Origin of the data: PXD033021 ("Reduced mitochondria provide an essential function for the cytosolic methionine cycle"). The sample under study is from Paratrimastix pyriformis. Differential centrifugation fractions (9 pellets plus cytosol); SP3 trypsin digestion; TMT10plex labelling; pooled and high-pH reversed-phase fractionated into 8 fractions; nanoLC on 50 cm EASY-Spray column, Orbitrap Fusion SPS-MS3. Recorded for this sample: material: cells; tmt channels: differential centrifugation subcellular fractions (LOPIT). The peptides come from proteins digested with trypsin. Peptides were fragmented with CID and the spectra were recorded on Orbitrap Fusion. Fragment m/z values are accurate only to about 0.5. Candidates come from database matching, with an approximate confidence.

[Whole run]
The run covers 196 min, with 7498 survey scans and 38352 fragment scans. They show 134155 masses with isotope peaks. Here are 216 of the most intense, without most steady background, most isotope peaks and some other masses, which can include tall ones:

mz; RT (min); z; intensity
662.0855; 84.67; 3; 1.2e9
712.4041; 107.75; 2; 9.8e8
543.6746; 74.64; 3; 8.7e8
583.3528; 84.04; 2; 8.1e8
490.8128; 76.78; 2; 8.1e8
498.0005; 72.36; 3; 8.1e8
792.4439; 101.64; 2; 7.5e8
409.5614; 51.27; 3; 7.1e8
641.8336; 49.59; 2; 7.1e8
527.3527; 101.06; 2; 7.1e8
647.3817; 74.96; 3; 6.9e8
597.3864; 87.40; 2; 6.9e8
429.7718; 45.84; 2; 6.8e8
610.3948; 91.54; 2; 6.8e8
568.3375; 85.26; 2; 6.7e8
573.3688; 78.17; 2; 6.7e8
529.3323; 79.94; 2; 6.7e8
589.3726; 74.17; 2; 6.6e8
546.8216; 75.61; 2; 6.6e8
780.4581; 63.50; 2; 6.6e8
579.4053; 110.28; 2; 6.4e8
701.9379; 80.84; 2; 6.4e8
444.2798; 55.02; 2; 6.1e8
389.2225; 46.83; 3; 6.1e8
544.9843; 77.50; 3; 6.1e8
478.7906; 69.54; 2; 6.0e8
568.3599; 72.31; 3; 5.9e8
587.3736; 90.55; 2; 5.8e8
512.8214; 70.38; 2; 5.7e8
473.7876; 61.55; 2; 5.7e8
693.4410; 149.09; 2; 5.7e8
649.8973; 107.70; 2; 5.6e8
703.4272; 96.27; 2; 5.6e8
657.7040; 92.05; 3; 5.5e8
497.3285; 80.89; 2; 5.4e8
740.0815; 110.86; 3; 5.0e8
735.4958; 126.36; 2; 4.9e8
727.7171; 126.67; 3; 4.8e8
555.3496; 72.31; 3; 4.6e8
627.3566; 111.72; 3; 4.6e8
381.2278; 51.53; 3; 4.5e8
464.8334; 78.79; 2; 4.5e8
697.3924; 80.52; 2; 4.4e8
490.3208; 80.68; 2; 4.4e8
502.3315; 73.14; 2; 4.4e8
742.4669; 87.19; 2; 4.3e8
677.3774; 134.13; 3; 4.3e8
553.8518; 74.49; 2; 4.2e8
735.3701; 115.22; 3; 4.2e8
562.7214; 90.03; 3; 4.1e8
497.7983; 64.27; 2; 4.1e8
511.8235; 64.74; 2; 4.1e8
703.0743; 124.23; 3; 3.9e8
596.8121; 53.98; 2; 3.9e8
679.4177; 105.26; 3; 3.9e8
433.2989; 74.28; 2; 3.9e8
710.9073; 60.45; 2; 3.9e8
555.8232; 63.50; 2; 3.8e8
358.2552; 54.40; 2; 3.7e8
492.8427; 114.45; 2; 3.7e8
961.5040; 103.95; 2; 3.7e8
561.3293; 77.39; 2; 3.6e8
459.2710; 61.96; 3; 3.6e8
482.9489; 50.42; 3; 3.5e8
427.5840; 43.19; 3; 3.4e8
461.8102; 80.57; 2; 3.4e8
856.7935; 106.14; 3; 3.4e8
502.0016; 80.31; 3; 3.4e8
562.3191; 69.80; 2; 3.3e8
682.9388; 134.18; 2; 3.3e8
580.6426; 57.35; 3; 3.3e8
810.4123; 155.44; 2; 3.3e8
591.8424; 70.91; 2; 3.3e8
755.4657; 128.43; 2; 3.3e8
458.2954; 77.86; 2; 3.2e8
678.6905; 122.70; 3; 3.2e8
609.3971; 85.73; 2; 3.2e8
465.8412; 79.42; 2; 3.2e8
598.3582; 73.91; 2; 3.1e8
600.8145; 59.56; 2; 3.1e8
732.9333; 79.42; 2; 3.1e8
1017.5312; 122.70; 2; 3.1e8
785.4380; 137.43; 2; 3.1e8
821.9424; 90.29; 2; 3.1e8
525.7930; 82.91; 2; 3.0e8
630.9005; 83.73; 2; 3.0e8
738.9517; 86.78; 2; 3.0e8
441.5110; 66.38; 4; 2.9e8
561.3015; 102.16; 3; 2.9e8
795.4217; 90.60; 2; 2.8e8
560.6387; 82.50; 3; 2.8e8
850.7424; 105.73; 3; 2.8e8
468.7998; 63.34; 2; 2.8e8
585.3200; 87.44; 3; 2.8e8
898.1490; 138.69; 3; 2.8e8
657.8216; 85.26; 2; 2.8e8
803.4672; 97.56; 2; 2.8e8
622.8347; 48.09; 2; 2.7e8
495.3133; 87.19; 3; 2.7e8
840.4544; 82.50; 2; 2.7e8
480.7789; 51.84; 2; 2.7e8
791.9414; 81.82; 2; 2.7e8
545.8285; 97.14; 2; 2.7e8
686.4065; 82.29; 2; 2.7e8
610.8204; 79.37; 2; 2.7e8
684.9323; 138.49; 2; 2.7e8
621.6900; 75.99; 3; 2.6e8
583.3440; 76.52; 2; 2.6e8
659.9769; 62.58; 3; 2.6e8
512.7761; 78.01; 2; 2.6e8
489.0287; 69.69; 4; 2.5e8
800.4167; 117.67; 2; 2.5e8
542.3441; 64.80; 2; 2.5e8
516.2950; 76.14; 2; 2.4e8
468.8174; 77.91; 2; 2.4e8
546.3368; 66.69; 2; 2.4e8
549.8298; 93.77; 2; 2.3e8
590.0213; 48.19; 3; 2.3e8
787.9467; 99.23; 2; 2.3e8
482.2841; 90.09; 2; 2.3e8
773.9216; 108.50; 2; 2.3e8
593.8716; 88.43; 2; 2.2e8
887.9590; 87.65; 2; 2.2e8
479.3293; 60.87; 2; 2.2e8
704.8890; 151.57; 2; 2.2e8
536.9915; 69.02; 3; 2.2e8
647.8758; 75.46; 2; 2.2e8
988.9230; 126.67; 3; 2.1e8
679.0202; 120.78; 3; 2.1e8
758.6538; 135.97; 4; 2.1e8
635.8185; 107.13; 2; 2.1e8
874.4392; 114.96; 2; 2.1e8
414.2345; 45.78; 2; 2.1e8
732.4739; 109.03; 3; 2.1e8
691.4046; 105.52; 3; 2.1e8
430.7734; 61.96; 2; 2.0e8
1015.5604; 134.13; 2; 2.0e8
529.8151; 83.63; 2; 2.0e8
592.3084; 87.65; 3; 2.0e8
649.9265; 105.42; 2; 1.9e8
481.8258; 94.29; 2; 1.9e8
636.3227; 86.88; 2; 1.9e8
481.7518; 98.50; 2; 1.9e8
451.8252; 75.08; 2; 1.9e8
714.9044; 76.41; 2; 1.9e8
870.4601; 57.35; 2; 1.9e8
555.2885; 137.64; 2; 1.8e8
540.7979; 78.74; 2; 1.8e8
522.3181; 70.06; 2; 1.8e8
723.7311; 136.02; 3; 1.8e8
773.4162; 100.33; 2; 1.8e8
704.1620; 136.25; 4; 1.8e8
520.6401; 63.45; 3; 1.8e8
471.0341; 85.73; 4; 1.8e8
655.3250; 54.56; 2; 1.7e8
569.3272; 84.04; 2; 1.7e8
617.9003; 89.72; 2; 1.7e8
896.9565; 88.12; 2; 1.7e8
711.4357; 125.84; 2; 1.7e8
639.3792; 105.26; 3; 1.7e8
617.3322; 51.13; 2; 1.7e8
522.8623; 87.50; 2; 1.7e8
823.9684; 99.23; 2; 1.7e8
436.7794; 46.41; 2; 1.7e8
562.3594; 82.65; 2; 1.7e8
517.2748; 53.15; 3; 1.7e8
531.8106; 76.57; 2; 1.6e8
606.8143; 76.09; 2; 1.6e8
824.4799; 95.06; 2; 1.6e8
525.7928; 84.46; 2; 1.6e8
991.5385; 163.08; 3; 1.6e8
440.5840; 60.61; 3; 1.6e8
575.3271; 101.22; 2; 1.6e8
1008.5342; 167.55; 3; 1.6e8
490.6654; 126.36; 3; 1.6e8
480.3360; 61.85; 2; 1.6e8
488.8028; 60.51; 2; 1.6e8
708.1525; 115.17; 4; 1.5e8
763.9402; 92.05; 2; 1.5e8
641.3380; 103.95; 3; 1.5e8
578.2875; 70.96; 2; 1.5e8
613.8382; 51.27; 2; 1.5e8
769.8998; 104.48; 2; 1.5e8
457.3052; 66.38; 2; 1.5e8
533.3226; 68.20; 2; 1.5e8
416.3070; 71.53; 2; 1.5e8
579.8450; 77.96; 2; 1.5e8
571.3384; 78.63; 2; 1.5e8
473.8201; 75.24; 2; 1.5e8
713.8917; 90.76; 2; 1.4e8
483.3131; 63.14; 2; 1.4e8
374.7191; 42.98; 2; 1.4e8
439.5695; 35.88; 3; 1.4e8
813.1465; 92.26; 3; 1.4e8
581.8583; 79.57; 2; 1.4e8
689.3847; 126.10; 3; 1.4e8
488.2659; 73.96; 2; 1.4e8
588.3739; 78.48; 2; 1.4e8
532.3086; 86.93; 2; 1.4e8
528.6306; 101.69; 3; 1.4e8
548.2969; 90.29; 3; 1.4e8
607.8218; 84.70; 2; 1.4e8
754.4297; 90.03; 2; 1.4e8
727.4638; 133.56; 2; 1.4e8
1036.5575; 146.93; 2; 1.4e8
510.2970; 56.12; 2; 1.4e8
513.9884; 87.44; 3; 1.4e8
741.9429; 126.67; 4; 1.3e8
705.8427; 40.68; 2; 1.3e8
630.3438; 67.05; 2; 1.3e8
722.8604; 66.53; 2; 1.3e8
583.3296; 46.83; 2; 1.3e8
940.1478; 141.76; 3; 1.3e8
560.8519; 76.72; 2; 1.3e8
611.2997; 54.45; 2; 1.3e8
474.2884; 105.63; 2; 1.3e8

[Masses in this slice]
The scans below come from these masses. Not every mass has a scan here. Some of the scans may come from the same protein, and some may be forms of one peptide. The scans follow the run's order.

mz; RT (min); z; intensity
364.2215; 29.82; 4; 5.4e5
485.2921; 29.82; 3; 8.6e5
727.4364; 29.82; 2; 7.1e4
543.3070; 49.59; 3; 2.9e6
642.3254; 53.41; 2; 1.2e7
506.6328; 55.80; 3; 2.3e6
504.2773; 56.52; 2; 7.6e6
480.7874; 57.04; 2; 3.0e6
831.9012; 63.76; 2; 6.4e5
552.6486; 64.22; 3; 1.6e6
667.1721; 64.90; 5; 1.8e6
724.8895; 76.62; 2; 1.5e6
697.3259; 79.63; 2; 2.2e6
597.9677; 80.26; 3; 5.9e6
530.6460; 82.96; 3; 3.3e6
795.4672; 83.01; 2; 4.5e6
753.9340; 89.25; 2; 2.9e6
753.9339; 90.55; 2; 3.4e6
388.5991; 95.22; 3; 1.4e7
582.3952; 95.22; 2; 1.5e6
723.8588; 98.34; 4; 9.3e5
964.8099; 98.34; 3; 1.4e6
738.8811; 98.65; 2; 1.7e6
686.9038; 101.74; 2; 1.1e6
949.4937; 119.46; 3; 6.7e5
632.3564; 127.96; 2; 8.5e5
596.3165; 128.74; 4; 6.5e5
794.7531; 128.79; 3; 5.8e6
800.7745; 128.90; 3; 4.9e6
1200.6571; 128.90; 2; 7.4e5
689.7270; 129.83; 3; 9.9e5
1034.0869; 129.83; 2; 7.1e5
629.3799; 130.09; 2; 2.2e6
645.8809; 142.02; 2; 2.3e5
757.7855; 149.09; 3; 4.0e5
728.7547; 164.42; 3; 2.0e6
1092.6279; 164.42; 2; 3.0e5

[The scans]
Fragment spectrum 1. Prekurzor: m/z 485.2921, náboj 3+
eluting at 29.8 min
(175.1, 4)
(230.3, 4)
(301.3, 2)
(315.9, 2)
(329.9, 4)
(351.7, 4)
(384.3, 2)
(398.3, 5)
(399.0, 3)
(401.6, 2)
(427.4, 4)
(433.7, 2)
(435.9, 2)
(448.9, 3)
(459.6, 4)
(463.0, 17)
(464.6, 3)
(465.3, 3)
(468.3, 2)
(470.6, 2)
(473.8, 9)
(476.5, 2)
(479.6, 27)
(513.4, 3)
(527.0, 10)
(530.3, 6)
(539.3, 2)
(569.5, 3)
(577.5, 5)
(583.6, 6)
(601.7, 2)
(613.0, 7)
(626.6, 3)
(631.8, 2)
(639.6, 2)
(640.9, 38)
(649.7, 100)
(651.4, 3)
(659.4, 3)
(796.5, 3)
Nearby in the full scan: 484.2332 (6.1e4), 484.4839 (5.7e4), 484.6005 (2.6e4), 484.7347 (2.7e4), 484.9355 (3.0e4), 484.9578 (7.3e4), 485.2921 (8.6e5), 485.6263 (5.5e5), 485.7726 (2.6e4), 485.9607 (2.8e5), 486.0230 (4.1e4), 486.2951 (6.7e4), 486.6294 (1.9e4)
Ranked matches:
1) (tmt)-AK(tmt)HEQLNR	99%
What each peak is:
mz,ion
175.1,y1
530.3,y4
659.4,y5
796.5,y6
577.5,y7++
301.3,b1
463.0,b4++
527.0,b5++
583.6,b6++
640.9,b7++
384.3,y3-H2O
479.6,p-H2O+++

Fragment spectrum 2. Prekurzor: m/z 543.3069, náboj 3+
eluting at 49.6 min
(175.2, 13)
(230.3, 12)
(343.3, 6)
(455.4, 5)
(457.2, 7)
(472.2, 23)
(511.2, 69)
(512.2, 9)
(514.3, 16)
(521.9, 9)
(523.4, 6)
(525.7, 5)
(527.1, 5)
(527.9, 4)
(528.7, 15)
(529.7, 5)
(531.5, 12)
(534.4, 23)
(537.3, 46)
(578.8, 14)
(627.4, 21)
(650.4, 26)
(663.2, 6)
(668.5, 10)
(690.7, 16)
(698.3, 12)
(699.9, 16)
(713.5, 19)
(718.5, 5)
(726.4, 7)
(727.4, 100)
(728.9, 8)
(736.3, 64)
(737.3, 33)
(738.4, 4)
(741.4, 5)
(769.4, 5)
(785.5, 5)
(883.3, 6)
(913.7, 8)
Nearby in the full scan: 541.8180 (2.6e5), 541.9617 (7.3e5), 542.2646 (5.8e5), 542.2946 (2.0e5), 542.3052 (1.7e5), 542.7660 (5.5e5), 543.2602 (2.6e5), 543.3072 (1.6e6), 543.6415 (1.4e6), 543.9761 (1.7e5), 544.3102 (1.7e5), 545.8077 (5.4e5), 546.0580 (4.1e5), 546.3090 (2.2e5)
Ranked matches:
1) (tmt)-VGAGLASGTGRPAER	99%
What each peak is:
mz,ion
175.2,y1
472.2,y4
343.3,y6++
650.4,y14++
514.3,b4
627.4,b5
698.3,b6
785.5,b7
578.8,b11++
663.2,b13++
727.4,b14++
769.4,y7-NH3
718.5,b14-H2O++
537.3,p-H2O+++

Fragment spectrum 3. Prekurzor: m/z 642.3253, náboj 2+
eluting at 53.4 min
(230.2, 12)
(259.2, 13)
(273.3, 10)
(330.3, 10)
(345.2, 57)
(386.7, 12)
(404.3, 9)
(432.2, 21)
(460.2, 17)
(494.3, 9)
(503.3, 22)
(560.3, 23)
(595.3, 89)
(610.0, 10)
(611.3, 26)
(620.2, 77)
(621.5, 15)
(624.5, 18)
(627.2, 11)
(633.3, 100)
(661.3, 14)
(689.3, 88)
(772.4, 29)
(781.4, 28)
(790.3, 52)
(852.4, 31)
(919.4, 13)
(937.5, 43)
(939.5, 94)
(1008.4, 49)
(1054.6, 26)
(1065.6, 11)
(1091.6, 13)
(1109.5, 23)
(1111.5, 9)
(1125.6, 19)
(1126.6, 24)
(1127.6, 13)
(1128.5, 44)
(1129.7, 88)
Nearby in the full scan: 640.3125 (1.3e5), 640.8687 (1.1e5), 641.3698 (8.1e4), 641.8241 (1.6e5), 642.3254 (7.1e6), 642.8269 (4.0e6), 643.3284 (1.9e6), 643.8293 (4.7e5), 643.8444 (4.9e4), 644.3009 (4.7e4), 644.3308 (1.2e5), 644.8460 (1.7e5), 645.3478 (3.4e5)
Ranked matches:
1) (tmt)-DSAGQ(deam)TFATR	99%
What each peak is:
mz,ion
494.3,y4
595.3,y5
781.4,y7
852.4,y8
939.5,y9
345.2,b1
432.2,b2
503.3,b3
560.3,b4
689.3,b5
790.3,b6
937.5,b7
1008.4,b8
1109.5,b9
259.2,y2-NH3
330.3,y3-NH3
919.4,b7-H2O
1091.6,b9-H2O
404.3,a2
661.3,a5
633.3,p-H2O++

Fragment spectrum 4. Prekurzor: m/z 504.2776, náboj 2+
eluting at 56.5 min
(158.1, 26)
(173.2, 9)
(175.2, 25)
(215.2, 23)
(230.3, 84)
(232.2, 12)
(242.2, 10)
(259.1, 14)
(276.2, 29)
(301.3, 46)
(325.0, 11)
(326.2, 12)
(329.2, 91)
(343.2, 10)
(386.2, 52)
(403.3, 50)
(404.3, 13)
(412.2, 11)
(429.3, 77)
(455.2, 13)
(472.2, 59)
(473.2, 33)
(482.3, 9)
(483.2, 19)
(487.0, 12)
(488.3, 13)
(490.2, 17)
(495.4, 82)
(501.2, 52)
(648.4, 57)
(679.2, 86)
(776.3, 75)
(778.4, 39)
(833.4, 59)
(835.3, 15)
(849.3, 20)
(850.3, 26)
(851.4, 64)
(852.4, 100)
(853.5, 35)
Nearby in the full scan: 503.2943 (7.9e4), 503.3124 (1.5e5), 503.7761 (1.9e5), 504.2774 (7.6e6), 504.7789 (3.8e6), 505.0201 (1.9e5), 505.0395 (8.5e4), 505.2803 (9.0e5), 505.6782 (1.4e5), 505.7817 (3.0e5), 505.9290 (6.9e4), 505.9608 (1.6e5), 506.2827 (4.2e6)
Ranked matches:
1) (tmt)-VGDFQGR	99%
What each peak is:
mz,ion
175.2,y1
232.2,y2
679.2,y6
329.2,b1
386.2,b2
501.2,b3
648.4,b4
776.3,b5
833.4,b6
158.1,y1-NH3
343.2,y3-NH3
490.2,y4-NH3
483.2,b3-H2O
301.3,a1
495.4,p-H2O++

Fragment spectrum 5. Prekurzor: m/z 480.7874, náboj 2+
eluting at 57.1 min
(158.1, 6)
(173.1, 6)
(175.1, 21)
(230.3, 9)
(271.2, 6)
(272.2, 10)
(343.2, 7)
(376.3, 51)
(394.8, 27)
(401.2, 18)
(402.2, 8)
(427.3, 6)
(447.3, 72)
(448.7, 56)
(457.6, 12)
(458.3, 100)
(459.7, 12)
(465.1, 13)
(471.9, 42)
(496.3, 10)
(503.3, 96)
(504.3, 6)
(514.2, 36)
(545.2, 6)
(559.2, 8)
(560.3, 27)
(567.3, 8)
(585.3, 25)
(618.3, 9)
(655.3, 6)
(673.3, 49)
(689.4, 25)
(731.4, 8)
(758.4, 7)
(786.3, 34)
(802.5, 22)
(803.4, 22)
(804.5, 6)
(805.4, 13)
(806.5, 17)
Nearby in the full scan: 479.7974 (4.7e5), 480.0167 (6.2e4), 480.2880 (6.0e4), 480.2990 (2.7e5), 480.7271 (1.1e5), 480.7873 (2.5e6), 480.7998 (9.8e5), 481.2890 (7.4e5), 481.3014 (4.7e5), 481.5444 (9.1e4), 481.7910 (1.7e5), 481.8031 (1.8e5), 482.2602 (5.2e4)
Ranked matches:
1) (tmt)-GDTGIIR	55%
2) (tmt)-GTDGLLR	20%
Another sequence also explains some of the peaks.
What each peak is for the first candidate:
mz,ion
175.1,y1
401.2,y3
458.3,y4
559.2,y5
402.2,b2
503.3,b3
560.3,b4
673.3,b5
786.3,b6
158.1,y1-NH3
655.3,b5-H2O
758.4,a6
471.9,p-H2O++
504.3,b3 isotope

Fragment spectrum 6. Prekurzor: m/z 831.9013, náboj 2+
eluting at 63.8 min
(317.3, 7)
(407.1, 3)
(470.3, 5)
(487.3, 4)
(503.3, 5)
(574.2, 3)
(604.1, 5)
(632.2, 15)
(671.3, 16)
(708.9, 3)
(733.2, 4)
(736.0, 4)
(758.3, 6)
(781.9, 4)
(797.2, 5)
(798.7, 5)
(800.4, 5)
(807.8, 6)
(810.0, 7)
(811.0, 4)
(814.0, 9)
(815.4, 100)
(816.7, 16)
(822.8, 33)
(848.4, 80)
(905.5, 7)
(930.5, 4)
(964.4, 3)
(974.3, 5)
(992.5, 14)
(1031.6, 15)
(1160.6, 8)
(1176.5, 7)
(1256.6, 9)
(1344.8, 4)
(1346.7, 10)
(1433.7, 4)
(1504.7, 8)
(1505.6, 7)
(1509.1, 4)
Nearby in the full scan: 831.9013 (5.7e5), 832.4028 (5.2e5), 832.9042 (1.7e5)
Ranked matches: unassigned

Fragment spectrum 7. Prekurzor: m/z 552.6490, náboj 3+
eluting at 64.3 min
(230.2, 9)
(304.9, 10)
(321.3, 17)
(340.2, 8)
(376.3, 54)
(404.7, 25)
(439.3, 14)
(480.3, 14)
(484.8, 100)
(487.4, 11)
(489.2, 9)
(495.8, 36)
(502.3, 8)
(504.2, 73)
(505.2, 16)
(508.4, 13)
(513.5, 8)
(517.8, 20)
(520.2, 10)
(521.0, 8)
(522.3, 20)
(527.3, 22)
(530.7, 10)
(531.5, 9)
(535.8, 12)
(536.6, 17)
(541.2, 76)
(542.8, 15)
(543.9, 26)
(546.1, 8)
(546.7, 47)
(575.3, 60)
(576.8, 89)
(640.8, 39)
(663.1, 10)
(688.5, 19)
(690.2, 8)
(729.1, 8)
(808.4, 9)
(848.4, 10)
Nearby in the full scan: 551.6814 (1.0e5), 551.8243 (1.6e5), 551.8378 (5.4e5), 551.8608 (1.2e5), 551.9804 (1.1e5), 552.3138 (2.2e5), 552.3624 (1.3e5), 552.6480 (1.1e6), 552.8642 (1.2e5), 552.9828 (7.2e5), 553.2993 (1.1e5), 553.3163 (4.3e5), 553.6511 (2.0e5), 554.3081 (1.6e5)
Ranked matches:
1) (tmt)-LHQAEC(cam)LAQK(tmt)	99%
What each peak is:
mz,ion
376.3,y1
504.2,y2
575.3,y3
688.5,y4
848.4,y5
489.2,y6++
480.3,b2
304.9,b3++
340.2,b4++
808.4,b5
404.7,b5++
484.8,b6++
541.2,b7++
576.8,b8++
640.8,b9++
546.7,p-H2O+++
505.2,y2 isotope

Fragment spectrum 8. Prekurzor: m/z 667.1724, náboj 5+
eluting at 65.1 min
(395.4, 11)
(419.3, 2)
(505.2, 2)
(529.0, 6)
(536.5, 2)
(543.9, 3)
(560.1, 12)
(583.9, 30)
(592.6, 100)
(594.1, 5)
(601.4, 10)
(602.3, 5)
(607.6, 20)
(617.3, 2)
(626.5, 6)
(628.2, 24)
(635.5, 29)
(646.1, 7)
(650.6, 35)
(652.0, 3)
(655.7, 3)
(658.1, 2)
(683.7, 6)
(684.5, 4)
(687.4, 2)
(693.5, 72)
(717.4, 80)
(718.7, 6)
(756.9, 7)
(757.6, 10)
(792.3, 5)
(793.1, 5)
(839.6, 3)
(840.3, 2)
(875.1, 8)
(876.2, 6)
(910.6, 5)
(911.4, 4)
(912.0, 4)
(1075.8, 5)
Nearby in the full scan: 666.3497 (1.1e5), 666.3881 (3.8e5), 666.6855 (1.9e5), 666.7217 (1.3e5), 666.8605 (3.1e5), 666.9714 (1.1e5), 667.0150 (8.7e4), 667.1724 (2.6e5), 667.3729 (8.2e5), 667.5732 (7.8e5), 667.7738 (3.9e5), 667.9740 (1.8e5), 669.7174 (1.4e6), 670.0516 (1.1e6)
Ranked matches: no reliable match

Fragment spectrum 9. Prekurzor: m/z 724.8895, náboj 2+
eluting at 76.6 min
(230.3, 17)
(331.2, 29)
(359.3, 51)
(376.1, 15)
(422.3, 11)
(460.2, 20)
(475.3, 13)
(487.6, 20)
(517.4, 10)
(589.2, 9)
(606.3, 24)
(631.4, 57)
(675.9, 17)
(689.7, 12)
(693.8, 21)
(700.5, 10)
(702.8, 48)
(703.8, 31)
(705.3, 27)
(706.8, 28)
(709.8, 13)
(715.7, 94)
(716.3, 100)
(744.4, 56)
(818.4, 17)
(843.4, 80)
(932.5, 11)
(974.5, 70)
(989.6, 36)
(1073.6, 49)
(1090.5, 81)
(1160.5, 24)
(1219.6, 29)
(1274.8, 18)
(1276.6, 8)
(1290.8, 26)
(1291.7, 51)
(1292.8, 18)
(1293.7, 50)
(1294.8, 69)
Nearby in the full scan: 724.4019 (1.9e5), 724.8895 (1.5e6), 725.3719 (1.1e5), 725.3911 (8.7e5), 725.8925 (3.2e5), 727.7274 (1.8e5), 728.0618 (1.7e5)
Ranked matches:
1) (tmt)-ETGNLVMVSGGR	99%
What each peak is:
mz,ion
376.1,y4
475.3,y5
606.3,y6
705.3,y7
818.4,y8
932.5,y9
989.6,y10
1090.5,y11
359.3,b1
460.2,b2
517.4,b3
631.4,b4
744.4,b5
843.4,b6
974.5,b7
1073.6,b8
1160.5,b9
589.2,y6-NH3
331.2,a1
715.7,p-H2O++

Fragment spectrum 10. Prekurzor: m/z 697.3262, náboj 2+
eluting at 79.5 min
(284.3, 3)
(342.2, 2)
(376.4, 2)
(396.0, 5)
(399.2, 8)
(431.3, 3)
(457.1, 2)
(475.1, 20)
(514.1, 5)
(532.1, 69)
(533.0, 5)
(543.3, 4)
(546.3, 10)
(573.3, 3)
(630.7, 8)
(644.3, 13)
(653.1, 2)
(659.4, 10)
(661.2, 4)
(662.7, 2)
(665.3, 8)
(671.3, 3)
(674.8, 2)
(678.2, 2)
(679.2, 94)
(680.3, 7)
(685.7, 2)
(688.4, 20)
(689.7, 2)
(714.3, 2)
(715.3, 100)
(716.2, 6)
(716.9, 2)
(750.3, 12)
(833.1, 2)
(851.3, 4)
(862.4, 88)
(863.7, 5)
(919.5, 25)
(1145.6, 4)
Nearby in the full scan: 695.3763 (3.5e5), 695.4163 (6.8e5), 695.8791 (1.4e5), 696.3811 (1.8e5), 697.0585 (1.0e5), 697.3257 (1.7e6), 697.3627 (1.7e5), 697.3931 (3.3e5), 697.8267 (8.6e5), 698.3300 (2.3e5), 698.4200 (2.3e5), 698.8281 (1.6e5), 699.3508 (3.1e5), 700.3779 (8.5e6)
Ranked matches:
1) (tmt)-ANQTAFGPEDD	99%
What each peak is:
mz,ion
475.1,y4
532.1,y5
679.2,y6
750.3,y7
851.3,y8
543.3,b3
644.3,b4
715.3,b5
862.4,b6
919.5,b7
1145.6,b9
457.1,y4-H2O
514.1,y5-H2O
661.2,y6-H2O
688.4,p-H2O++
533.0,y5 isotope
680.3,y6 isotope
716.2,b5 isotope

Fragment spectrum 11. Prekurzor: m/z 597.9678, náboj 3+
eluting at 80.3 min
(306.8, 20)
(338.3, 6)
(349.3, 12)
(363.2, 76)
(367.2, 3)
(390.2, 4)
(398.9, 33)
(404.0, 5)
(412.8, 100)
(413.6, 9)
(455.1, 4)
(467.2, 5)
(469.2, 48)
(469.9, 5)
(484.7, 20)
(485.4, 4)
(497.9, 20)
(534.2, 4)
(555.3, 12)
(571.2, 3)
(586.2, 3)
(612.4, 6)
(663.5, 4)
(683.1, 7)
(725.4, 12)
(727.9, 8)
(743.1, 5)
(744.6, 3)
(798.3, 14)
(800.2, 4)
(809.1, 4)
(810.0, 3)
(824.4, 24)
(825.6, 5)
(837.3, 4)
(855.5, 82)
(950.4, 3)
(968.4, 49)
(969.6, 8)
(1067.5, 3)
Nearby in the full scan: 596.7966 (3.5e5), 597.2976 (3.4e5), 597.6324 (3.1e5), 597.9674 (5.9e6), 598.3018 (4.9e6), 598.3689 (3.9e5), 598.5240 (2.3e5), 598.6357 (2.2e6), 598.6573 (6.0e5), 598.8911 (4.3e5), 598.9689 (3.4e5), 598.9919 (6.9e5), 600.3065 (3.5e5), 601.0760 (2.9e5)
Ranked matches:
1) (tmt)-HMNLVLGDSEEYR	99%
What each peak is:
mz,ion
338.3,y2
467.2,y3
683.1,y5
798.3,y6
855.5,y7
968.4,y8
484.7,y8++
1067.5,y9
534.2,y9++
367.2,b1
612.4,b3
306.8,b3++
725.4,b4
363.2,b4++
824.4,b5
412.8,b5++
469.2,b6++
497.9,b7++
555.3,b8++
663.5,b10++
727.9,b11++
837.3,y7-H2O
950.4,y8-H2O
825.6,b5 isotope

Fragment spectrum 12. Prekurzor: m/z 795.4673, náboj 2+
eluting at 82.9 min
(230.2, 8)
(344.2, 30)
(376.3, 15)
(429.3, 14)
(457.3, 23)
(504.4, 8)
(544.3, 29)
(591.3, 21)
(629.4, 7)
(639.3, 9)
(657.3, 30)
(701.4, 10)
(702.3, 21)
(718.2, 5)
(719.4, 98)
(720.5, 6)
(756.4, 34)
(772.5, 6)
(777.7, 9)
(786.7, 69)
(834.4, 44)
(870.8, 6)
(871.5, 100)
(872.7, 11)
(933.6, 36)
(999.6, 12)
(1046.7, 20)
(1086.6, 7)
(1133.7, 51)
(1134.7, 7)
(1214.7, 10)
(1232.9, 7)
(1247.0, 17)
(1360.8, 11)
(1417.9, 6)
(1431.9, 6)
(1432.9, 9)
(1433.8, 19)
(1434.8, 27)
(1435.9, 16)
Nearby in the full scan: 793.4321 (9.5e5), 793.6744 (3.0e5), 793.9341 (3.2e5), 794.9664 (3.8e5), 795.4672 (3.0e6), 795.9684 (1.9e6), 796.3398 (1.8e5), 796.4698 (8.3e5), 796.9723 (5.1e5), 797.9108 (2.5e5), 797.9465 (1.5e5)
Ranked matches:
1) (tmt)-NISLVDQSQK(tmt)	99%
What each peak is:
mz,ion
376.3,y1
504.4,y2
591.3,y3
719.4,y4
834.4,y5
933.6,y6
1046.7,y7
1133.7,y8
344.2,b1
457.3,b2
544.3,b3
657.3,b4
756.4,b5
871.5,b6
999.6,b7
1086.6,b8
1214.7,b9
701.4,y4-H2O
639.3,b4-H2O
429.3,a2
629.4,a4
786.7,p-H2O++
720.5,y4 isotope
1134.7,y8 isotope

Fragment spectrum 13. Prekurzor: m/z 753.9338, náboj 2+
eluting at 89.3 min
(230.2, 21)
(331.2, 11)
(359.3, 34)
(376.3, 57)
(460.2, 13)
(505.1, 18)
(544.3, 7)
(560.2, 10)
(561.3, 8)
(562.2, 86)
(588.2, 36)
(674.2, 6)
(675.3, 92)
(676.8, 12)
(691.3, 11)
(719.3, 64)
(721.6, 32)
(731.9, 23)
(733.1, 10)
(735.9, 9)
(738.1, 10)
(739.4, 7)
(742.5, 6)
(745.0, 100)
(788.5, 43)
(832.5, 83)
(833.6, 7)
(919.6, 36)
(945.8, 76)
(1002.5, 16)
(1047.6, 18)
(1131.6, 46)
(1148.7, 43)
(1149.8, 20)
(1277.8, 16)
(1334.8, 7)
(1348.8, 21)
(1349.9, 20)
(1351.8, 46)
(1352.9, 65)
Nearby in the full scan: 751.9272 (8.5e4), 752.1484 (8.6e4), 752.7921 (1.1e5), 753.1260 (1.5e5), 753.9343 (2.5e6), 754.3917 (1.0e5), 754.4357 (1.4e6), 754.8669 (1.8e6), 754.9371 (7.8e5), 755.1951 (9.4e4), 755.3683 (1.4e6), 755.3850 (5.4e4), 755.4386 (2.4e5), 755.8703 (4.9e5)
Ranked matches:
1) (tmt)-ETQMILGQ(deam)K(tmt)	99%
What each peak is:
mz,ion
376.3,y1
505.1,y2
562.2,y3
675.3,y4
788.5,y5
919.6,y6
1047.6,y7
1148.7,y8
359.3,b1
460.2,b2
588.2,b3
719.3,b4
832.5,b5
945.8,b6
1002.5,b7
1131.6,b8
544.3,y3-H2O
331.2,a1
560.2,a3
691.3,a4
745.0,p-H2O++
833.6,b5 isotope
1149.8,y8 isotope

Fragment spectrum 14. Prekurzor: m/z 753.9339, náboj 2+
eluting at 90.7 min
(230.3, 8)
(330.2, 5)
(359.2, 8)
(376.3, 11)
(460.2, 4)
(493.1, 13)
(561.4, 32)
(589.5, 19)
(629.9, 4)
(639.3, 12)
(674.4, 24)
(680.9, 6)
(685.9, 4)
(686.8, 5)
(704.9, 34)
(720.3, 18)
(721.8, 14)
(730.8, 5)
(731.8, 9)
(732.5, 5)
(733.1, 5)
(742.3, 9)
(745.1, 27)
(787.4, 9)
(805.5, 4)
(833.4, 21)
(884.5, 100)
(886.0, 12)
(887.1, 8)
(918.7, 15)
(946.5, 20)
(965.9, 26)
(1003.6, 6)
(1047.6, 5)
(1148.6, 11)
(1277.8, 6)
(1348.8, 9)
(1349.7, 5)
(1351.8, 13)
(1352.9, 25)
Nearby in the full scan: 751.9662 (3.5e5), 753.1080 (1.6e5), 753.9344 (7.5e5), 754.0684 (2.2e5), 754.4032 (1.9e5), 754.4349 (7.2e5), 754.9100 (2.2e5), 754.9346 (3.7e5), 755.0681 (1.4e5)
The same precursor as scan 13. A modification may sit on another residue here, which would move the fragments between the two sites. Recurring here: that scan's b2, y1, y7 and y8.
Ranked matches:
1) (tmt)-ETQ(deam)MILGQK(tmt)	99%
What each peak is:
mz,ion
376.3,y1
561.4,y3
674.4,y4
787.4,y5
918.7,y6
1047.6,y7
1148.6,y8
460.2,b2
589.5,b3
720.3,b4
833.4,b5
946.5,b6
1003.6,b7
805.5,a5
745.1,p-H2O++

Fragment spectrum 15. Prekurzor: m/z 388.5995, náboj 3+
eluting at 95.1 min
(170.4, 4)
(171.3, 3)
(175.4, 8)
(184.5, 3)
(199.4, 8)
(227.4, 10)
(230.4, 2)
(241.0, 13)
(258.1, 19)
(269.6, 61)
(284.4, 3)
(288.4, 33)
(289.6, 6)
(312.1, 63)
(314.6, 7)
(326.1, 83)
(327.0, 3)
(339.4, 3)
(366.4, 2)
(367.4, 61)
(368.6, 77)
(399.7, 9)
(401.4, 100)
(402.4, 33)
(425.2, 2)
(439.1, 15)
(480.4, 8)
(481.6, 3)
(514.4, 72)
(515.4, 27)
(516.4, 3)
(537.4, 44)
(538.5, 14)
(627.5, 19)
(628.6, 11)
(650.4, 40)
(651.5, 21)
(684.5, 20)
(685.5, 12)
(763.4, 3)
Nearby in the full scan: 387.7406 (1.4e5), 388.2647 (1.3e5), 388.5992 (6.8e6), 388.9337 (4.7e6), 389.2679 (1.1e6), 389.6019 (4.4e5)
Ranked matches:
1) (tmt)-HLGLILLR	99%
What each peak is:
mz,ion
288.4,y2
401.4,y3
514.4,y4
258.1,y4++
627.5,y5
314.6,y5++
684.5,y6
399.7,y7++
367.4,b1
480.4,b2
241.0,b2++
537.4,b3
269.6,b3++
650.4,b4
326.1,b4++
763.4,b5
439.1,b6++
402.4,y3 isotope
481.6,b2 isotope
515.4,y4 isotope
538.5,b3 isotope
651.5,b4 isotope
685.5,y6 isotope

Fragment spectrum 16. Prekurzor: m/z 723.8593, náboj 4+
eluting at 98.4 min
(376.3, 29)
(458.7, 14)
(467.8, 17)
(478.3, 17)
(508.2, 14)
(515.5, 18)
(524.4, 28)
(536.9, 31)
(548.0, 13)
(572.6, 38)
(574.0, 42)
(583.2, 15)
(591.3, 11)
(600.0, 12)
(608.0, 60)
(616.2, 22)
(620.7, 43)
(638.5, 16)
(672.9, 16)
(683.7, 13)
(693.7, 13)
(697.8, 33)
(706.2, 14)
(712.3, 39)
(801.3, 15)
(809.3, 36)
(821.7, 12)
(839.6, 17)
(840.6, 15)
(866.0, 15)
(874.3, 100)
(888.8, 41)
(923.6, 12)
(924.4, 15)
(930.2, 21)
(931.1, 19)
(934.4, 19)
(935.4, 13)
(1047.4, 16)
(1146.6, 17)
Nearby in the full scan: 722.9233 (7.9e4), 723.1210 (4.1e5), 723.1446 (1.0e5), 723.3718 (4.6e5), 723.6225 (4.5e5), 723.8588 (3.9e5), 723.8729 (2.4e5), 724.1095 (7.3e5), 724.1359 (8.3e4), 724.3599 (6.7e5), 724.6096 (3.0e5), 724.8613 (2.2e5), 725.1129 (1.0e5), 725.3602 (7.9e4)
Ranked matches:
1) (tmt)-MTQNTELVEC(cam)NEAAPTVMHMK(tmt)	90%
What each peak is:
mz,ion
376.3,y1
874.3,y5
536.9,y7++
572.6,y8++
608.0,y9++
809.3,y12++
583.2,y13+++
923.6,y14++
616.2,y14+++
934.4,b6
1047.4,b7
1146.6,b8
574.0,b8++
638.5,b9++
935.4,b6 isotope

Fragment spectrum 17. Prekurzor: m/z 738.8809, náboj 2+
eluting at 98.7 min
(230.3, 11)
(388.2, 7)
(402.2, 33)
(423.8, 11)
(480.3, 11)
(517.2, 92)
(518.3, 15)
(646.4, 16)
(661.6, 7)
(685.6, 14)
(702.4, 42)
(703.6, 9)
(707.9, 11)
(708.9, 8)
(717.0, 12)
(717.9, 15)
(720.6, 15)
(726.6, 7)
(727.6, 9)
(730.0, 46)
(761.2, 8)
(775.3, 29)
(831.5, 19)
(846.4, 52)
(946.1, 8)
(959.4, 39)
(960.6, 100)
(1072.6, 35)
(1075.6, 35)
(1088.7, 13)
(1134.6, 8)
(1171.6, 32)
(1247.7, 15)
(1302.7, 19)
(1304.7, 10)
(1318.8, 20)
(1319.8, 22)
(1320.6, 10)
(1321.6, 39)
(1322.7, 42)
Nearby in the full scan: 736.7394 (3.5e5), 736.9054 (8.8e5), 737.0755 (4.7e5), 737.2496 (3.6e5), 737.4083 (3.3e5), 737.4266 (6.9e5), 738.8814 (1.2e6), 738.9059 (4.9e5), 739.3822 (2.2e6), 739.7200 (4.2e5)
Ranked matches:
1) (tmt)-GDDEEAILVMR	99%
What each peak is:
mz,ion
518.3,y4
702.4,y6
831.5,y7
960.6,y8
1075.6,y9
402.2,b2
517.2,b3
646.4,b4
775.3,b5
846.4,b6
959.4,b7
1072.6,b8
1171.6,b9
1302.7,b10
388.2,y3-NH3
730.0,p-H2O++

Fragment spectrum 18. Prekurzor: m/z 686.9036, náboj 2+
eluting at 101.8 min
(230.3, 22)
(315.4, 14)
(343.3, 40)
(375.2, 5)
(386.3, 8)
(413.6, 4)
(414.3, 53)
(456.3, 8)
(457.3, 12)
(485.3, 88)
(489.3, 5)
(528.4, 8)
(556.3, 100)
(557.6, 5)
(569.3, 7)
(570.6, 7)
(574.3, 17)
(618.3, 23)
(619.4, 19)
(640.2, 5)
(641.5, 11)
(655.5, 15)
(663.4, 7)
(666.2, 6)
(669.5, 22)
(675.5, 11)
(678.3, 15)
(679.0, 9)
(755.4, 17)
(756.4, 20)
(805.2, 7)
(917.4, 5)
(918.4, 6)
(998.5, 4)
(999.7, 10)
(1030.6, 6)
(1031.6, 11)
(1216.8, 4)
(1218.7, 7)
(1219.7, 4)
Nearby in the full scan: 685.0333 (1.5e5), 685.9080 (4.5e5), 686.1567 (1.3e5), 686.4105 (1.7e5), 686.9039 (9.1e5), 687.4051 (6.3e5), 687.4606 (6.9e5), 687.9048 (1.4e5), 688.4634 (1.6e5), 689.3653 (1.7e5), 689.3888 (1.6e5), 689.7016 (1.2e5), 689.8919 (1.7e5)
Ranked matches:
1) (tmt)-LLLADNEISR	99%
What each peak is:
mz,ion
375.2,y3
618.3,y5
917.4,y8
1030.6,y9
343.3,b1
456.3,b2
569.3,b3
755.4,b5
998.5,b7
315.4,a1

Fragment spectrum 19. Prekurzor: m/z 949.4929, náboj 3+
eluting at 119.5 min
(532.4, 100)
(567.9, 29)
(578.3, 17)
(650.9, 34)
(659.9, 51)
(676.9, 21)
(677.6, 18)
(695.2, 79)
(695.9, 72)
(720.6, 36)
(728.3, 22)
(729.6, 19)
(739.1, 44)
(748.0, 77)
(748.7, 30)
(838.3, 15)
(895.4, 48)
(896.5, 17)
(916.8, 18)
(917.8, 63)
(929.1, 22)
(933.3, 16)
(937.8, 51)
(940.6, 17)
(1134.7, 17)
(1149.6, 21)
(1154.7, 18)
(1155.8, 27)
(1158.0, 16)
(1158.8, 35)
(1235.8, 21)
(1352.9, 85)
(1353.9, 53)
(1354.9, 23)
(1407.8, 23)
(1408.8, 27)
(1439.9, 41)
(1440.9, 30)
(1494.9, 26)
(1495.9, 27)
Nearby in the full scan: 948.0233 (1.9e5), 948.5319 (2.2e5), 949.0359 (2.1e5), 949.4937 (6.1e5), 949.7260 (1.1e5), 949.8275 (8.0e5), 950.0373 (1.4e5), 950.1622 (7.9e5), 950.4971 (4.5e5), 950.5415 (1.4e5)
Ranked matches:
1) (tmt)-TTSTSSTPAATTASPTPVDDPVPFLR	90%
What each peak is:
mz,ion
532.4,y4
728.3,y6
1154.7,y10
578.3,y10++
1352.9,y12
676.9,y12++
1439.9,y13
720.6,y13++
1134.7,b10
567.9,b10++
1235.8,b11
1407.8,b13
1494.9,b14
748.0,b14++
1158.0,b22++
940.6,y8-H2O
1155.8,y23-H2O++
739.1,b14-H2O++
895.4,b7 or b17++
1353.9,y12 isotope
1440.9,y13 isotope
1495.9,b14 isotope

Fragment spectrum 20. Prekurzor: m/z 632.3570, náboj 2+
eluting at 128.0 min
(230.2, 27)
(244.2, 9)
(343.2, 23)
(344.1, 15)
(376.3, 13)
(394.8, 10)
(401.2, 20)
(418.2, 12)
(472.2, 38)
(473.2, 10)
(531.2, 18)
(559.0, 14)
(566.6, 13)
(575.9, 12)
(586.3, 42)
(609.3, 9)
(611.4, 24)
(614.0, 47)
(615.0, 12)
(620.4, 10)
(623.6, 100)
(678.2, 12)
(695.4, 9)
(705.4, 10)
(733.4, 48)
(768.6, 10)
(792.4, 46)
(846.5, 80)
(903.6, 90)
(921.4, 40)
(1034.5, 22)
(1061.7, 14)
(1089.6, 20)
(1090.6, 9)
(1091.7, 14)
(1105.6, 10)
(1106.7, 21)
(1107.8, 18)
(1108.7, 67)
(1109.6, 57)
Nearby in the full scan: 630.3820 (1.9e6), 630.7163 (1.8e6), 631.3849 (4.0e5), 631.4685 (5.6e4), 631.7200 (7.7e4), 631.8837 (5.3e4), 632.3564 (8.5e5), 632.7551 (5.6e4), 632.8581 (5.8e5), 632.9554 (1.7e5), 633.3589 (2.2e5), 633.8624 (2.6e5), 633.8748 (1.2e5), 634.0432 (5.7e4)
Ranked matches:
1) (tmt)-LENFLGWR	99%
What each peak is:
mz,ion
418.2,y3
531.2,y4
792.4,y6
921.4,y7
343.2,b1
472.2,b2
586.3,b3
733.4,b4
846.5,b5
903.6,b6
1089.6,b7
401.2,y3-NH3
705.4,a4
623.6,p-H2O++
473.2,b2 isotope
1090.6,b7 isotope

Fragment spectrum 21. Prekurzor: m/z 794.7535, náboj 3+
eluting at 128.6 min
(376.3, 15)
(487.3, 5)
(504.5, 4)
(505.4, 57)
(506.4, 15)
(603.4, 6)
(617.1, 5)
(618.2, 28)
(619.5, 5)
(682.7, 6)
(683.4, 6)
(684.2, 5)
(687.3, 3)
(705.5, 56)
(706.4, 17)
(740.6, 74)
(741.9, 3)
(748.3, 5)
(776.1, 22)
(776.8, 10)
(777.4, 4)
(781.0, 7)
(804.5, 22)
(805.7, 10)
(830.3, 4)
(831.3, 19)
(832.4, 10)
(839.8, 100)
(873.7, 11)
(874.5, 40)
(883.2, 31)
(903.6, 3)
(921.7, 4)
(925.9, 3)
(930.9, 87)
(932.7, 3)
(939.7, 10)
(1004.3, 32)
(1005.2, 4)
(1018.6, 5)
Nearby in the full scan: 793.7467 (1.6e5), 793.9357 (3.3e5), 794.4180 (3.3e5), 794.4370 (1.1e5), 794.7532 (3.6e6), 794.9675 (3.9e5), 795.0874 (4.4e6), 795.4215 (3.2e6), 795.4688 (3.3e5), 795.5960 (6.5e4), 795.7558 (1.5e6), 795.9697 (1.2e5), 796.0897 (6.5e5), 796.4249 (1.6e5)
Ranked matches:
1) (tmt)-TDHTFPTGFMDVVSIEK(tmt)	99%
What each peak is:
mz,ion
376.3,y1
505.4,y2
705.5,y4
804.5,y5
903.6,y6
1018.6,y7
776.8,y12++
831.3,b5
740.6,b11++
839.8,b13++
883.2,b14++
939.7,b15++
1004.3,b16++
487.3,y2-H2O
781.0,b12-H2O++
506.4,y2 isotope
706.4,y4 isotope
832.4,b5 isotope

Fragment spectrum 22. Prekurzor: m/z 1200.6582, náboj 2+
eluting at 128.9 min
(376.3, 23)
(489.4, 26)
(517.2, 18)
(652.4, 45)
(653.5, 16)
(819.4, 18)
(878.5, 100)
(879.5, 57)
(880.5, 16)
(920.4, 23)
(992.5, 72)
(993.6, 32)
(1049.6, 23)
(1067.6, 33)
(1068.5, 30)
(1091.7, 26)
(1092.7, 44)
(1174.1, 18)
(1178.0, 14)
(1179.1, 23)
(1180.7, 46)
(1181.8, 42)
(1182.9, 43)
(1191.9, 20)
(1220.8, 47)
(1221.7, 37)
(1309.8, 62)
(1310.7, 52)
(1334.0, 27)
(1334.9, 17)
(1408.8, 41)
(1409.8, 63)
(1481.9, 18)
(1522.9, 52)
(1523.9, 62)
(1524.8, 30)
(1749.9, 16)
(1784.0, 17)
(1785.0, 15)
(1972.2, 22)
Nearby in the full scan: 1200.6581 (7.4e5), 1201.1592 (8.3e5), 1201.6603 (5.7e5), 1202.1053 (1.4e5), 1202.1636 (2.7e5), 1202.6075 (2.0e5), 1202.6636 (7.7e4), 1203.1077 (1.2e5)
Ranked matches:
1) (tmt)-SLSTGGSTFIEVNPEYLK(tmt)	99%
What each peak is:
mz,ion
376.3,y1
652.4,y3
878.5,y5
992.5,y6
1091.7,y7
1220.8,y8
1334.0,y9
517.2,b3
819.4,b7
920.4,b8
1067.6,b9
1180.7,b10
1309.8,b11
1408.8,b12
1522.9,b13
1049.6,b9-H2O
489.4,y2 or a3
1191.9,p-H2O++
653.5,y3 isotope
879.5,y5 isotope
993.6,y6 isotope
1181.8,b10 isotope
1221.7,y8 isotope
1310.7,b11 isotope
1334.9,y9 isotope

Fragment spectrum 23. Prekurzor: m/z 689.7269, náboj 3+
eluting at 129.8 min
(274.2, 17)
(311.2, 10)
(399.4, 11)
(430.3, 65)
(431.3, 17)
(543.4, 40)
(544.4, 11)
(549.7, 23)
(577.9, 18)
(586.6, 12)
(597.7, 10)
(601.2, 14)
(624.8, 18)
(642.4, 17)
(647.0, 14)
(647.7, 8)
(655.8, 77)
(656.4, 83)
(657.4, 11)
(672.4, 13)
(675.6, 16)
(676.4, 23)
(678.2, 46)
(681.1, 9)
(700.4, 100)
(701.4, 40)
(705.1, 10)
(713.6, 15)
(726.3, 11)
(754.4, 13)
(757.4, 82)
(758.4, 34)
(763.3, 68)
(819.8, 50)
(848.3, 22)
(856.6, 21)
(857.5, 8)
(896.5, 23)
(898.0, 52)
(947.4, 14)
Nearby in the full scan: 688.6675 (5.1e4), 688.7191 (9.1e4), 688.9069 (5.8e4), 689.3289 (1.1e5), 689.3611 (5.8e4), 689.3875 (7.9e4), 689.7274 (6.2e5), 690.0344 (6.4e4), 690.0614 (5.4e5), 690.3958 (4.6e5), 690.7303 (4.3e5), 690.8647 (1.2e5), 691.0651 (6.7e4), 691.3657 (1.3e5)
Ranked matches:
1) (tmt)-LEEVPVNSNVDVLGVVR	99%
What each peak is:
mz,ion
274.2,y2
430.3,y4
543.4,y5
642.4,y6
757.4,y7
856.6,y8
586.6,y11++
601.2,b3
700.4,b4
896.5,b6
655.8,b10++
713.6,b11++
763.3,b12++
819.8,b13++
848.3,b14++
898.0,b15++
647.0,b10-H2O++
647.7,b10-NH3++
431.3,y4 isotope
544.4,y5 isotope
701.4,b4 isotope
758.4,y7 isotope
857.5,y8 isotope

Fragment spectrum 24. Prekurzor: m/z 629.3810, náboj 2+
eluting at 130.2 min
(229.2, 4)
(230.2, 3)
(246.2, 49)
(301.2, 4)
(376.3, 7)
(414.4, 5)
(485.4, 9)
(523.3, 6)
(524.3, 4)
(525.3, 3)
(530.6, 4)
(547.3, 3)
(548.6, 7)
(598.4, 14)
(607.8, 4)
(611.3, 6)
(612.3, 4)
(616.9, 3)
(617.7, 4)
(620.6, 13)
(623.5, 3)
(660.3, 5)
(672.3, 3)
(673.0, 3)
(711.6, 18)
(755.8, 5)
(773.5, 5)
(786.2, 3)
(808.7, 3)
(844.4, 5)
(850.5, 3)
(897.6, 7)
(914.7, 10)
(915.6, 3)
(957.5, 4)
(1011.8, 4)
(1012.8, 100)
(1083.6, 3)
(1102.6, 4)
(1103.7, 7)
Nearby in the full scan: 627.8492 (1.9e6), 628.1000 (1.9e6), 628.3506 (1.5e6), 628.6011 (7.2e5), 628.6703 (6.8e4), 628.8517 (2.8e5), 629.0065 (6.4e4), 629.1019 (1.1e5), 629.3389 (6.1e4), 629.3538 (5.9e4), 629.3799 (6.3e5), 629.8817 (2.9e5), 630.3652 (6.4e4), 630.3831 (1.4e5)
Ranked matches:
1) (tmt)-ALALLWDAR	99%
What each peak is:
mz,ion
246.2,y2
547.3,y4
660.3,y5
773.5,y6
844.4,y7
957.5,y8
301.2,b1
414.4,b2
485.4,b3
598.4,b4
711.6,b5
897.6,b6
1012.8,b7
1083.6,b8
229.2,y2-NH3
620.6,p-H2O++

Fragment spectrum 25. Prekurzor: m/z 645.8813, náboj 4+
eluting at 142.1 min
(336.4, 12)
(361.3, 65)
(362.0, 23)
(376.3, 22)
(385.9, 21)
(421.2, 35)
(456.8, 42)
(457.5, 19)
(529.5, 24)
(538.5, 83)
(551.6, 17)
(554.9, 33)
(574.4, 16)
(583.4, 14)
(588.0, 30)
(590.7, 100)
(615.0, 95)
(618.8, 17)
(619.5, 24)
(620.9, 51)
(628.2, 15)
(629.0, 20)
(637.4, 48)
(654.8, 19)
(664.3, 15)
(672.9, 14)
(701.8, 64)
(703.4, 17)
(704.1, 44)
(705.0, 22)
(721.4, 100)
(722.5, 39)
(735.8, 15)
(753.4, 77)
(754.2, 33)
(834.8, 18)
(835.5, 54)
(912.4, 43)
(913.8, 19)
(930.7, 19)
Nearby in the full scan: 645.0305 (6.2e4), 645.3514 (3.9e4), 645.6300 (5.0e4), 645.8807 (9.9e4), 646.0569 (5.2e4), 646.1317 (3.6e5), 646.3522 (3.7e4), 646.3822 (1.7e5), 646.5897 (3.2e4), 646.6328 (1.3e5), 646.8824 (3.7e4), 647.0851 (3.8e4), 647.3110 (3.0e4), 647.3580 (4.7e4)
Ranked matches: none found

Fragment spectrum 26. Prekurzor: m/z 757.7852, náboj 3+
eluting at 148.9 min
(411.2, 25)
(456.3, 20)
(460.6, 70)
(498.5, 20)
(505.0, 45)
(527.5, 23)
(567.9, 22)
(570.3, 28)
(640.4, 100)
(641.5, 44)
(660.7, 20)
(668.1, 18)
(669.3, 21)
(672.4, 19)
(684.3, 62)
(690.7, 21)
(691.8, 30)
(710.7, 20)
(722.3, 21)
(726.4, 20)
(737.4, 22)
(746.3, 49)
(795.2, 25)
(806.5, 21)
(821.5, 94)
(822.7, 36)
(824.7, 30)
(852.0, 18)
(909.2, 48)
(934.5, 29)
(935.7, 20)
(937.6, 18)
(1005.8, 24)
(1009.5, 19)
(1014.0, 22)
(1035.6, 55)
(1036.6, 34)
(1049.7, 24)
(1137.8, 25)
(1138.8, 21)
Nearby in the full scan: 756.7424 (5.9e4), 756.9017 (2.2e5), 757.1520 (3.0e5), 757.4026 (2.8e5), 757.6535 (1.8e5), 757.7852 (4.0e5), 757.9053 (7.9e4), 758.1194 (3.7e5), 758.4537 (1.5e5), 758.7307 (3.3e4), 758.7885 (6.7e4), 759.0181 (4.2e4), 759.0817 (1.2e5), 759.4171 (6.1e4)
Ranked matches:
1) (tmt)-LALLPSLAEVTLHNNPLAR	99%
What each peak is:
mz,ion
456.3,y4
570.3,y5
684.3,y6
821.5,y7
411.2,y7++
934.5,y8
1035.6,y9
567.9,y10++
668.1,y12++
527.5,b3
640.4,b4
737.4,b5
824.7,b6
937.6,b7
505.0,b8++
1137.8,b9
669.3,b11++
726.4,b12++
852.0,b14++
1014.0,b17++
806.5,b6-H2O
660.7,b11-H2O++
641.5,b4 isotope
822.7,y7 isotope
935.7,y8 isotope
1036.6,y9 isotope
1138.8,b9 isotope

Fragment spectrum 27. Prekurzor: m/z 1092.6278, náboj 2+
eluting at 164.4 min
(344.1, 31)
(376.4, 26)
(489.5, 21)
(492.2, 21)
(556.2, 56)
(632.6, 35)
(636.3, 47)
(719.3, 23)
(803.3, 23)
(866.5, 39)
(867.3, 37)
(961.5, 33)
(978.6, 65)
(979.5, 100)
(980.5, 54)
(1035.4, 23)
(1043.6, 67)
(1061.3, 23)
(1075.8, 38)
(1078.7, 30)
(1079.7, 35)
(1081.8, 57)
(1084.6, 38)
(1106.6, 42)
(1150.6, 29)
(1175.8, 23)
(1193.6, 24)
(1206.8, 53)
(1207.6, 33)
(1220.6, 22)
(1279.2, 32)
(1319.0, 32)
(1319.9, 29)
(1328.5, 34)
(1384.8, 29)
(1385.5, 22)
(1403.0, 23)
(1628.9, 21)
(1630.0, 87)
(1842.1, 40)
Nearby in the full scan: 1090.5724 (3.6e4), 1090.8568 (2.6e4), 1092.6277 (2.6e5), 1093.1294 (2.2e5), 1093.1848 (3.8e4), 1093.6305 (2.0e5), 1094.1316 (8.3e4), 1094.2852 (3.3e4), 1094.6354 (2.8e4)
Ranked matches:
1) (tmt)-NPDYFLVQGALTFIK(tmt)	99%
What each peak is:
mz,ion
376.4,y1
489.5,y2
636.3,y3
978.6,y7
1106.6,y8
1319.0,y10
1628.9,y12
344.1,b1
556.2,b3
719.3,b4
866.5,b5
979.5,b6
1078.7,b7
1206.8,b8
961.5,b6-H2O
1084.6,p-NH3++
980.5,b6 isotope
1319.9,y10 isotope

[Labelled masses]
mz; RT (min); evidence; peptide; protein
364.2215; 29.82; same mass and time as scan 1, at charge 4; (tmt)-AK(tmt)HEQLNR; Replication protein A subunit (A0ABQ8UX76)
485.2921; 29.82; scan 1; (tmt)-AK(tmt)HEQLNR; Replication protein A subunit (A0ABQ8UX76)
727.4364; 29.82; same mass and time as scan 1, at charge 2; (tmt)-AK(tmt)HEQLNR; Replication protein A subunit (A0ABQ8UX76)
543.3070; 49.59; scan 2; (tmt)-VGAGLASGTGRPAER; Replication protein A subunit (A0ABQ8UX76)
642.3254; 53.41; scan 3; (tmt)-DSAGQ(deam)TFATR; 40S ribosomal protein S4 (A0ABQ8UVP0)
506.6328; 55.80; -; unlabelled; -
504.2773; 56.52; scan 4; (tmt)-VGDFQGR; Replication protein A subunit (A0ABQ8UX76)
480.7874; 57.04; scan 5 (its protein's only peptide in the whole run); (tmt)-GDTGIIR (uncertain); SET and MYND domain-containing protein (A0ABQ8UT09), if the peptide is right (rests on one peptide)
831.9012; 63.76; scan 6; unlabelled; -
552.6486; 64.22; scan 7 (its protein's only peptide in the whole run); (tmt)-LHQAEC(cam)LAQK(tmt); LMBR1-like membrane protein (A0ABQ8US63) (rests on one peptide)
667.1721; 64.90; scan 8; unlabelled; -
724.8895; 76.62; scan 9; (tmt)-ETGNLVMVSGGR; 40S ribosomal protein S4 (A0ABQ8UVP0)
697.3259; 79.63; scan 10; (tmt)-ANQTAFGPEDD; Interferon-related developmental regulator N-terminal domain-containing protein (A0ABQ8UL64)
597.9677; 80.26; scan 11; (tmt)-HMNLVLGDSEEYR; Sm protein B (A0ABQ8UBN9)
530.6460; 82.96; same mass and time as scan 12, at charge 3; (tmt)-NISLVDQSQK(tmt); Replication protein A subunit (A0ABQ8UX76)
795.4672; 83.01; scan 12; (tmt)-NISLVDQSQK(tmt); Replication protein A subunit (A0ABQ8UX76)
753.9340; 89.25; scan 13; (tmt)-ETQMILGQ(deam)K(tmt); 40S ribosomal protein S4 (A0ABQ8UVP0)
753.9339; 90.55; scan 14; (tmt)-ETQ(deam)MILGQK(tmt); 40S ribosomal protein S4 (A0ABQ8UVP0)
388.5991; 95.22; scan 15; (tmt)-HLGLILLR; Sm protein B (A0ABQ8UBN9)
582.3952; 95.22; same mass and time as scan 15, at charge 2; (tmt)-HLGLILLR; Sm protein B (A0ABQ8UBN9)
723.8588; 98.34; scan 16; (tmt)-MTQNTELVEC(cam)NEAAPTVMHMK(tmt); Replication protein A subunit (A0ABQ8UX76)
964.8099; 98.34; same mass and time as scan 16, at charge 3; (tmt)-MTQNTELVEC(cam)NEAAPTVMHMK(tmt); Replication protein A subunit (A0ABQ8UX76)
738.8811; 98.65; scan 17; (tmt)-GDDEEAILVMR; Interferon-related developmental regulator N-terminal domain-containing protein (A0ABQ8UL64)
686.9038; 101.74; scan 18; (tmt)-LLLADNEISR; Rab-GAP TBC domain-containing protein (A0ABQ8UHL5)
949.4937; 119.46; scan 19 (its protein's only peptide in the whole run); (tmt)-TTSTSSTPAATTASPTPVDDPVPFLR; 2'-5' RNA ligase (A0ABQ8UF59) (rests on one peptide)
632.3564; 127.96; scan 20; (tmt)-LENFLGWR; Sm protein B (A0ABQ8UBN9)
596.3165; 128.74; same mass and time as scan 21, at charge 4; (tmt)-TDHTFPTGFMDVVSIEK(tmt); 40S ribosomal protein S4 (A0ABQ8UVP0)
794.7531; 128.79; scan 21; (tmt)-TDHTFPTGFMDVVSIEK(tmt); 40S ribosomal protein S4 (A0ABQ8UVP0)
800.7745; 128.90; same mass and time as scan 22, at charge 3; (tmt)-SLSTGGSTFIEVNPEYLK(tmt); Replication protein A subunit (A0ABQ8UX76)
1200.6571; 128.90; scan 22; (tmt)-SLSTGGSTFIEVNPEYLK(tmt); Replication protein A subunit (A0ABQ8UX76)
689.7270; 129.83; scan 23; (tmt)-LEEVPVNSNVDVLGVVR; Replication protein A subunit (A0ABQ8UX76)
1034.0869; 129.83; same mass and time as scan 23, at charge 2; (tmt)-LEEVPVNSNVDVLGVVR; Replication protein A subunit (A0ABQ8UX76)
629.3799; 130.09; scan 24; (tmt)-ALALLWDAR; Interferon-related developmental regulator N-terminal domain-containing protein (A0ABQ8UL64)
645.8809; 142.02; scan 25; unlabelled; -
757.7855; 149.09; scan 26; (tmt)-LALLPSLAEVTLHNNPLAR; Rab-GAP TBC domain-containing protein (A0ABQ8UHL5)
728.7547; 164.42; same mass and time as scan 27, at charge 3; (tmt)-NPDYFLVQGALTFIK(tmt); Replication protein A subunit (A0ABQ8UX76)
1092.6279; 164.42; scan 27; (tmt)-NPDYFLVQGALTFIK(tmt); Replication protein A subunit (A0ABQ8UX76)

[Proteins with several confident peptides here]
- Scans 1, 2, 4, 12, 16, 22, 23 and 27: 8 peptides of Replication protein A subunit (PAPYR_1678, A0ABQ8UX76). These scans cover residues 1571-1591, 1601-1617, 1629-1636, 1638-1647, 1676-1700, 1724-1738 and 1753-1767 of its 1922 residues.
- Scans 3, 9, 13, 14 and 21: 4 peptides of 40S ribosomal protein S4 (PAPYR_1724, A0ABQ8UVP0). These scans cover residues 60-68, 78-94, 176-187 and 212-221 of its 273 residues.
- Scans 10, 17 and 24: 3 peptides of Interferon-related developmental regulator N-terminal domain-containing protein (PAPYR_4006, A0ABQ8UL64). These scans cover residues 109-119, 240-248 and 436-446 of its 446 residues.
- Scans 11, 15 and 20: 3 peptides of Sm protein B (PAPYR_8010, A0ABQ8UBN9). These scans cover residues 8-15, 36-48 and 66-73 of its 211 residues.
- Scans 18 and 26: 2 peptides of Rab-GAP TBC domain-containing protein (PAPYR_7853, A0ABQ8UHL5). These scans cover residues 1216-1225 and 1636-1654 of its 4753 residues.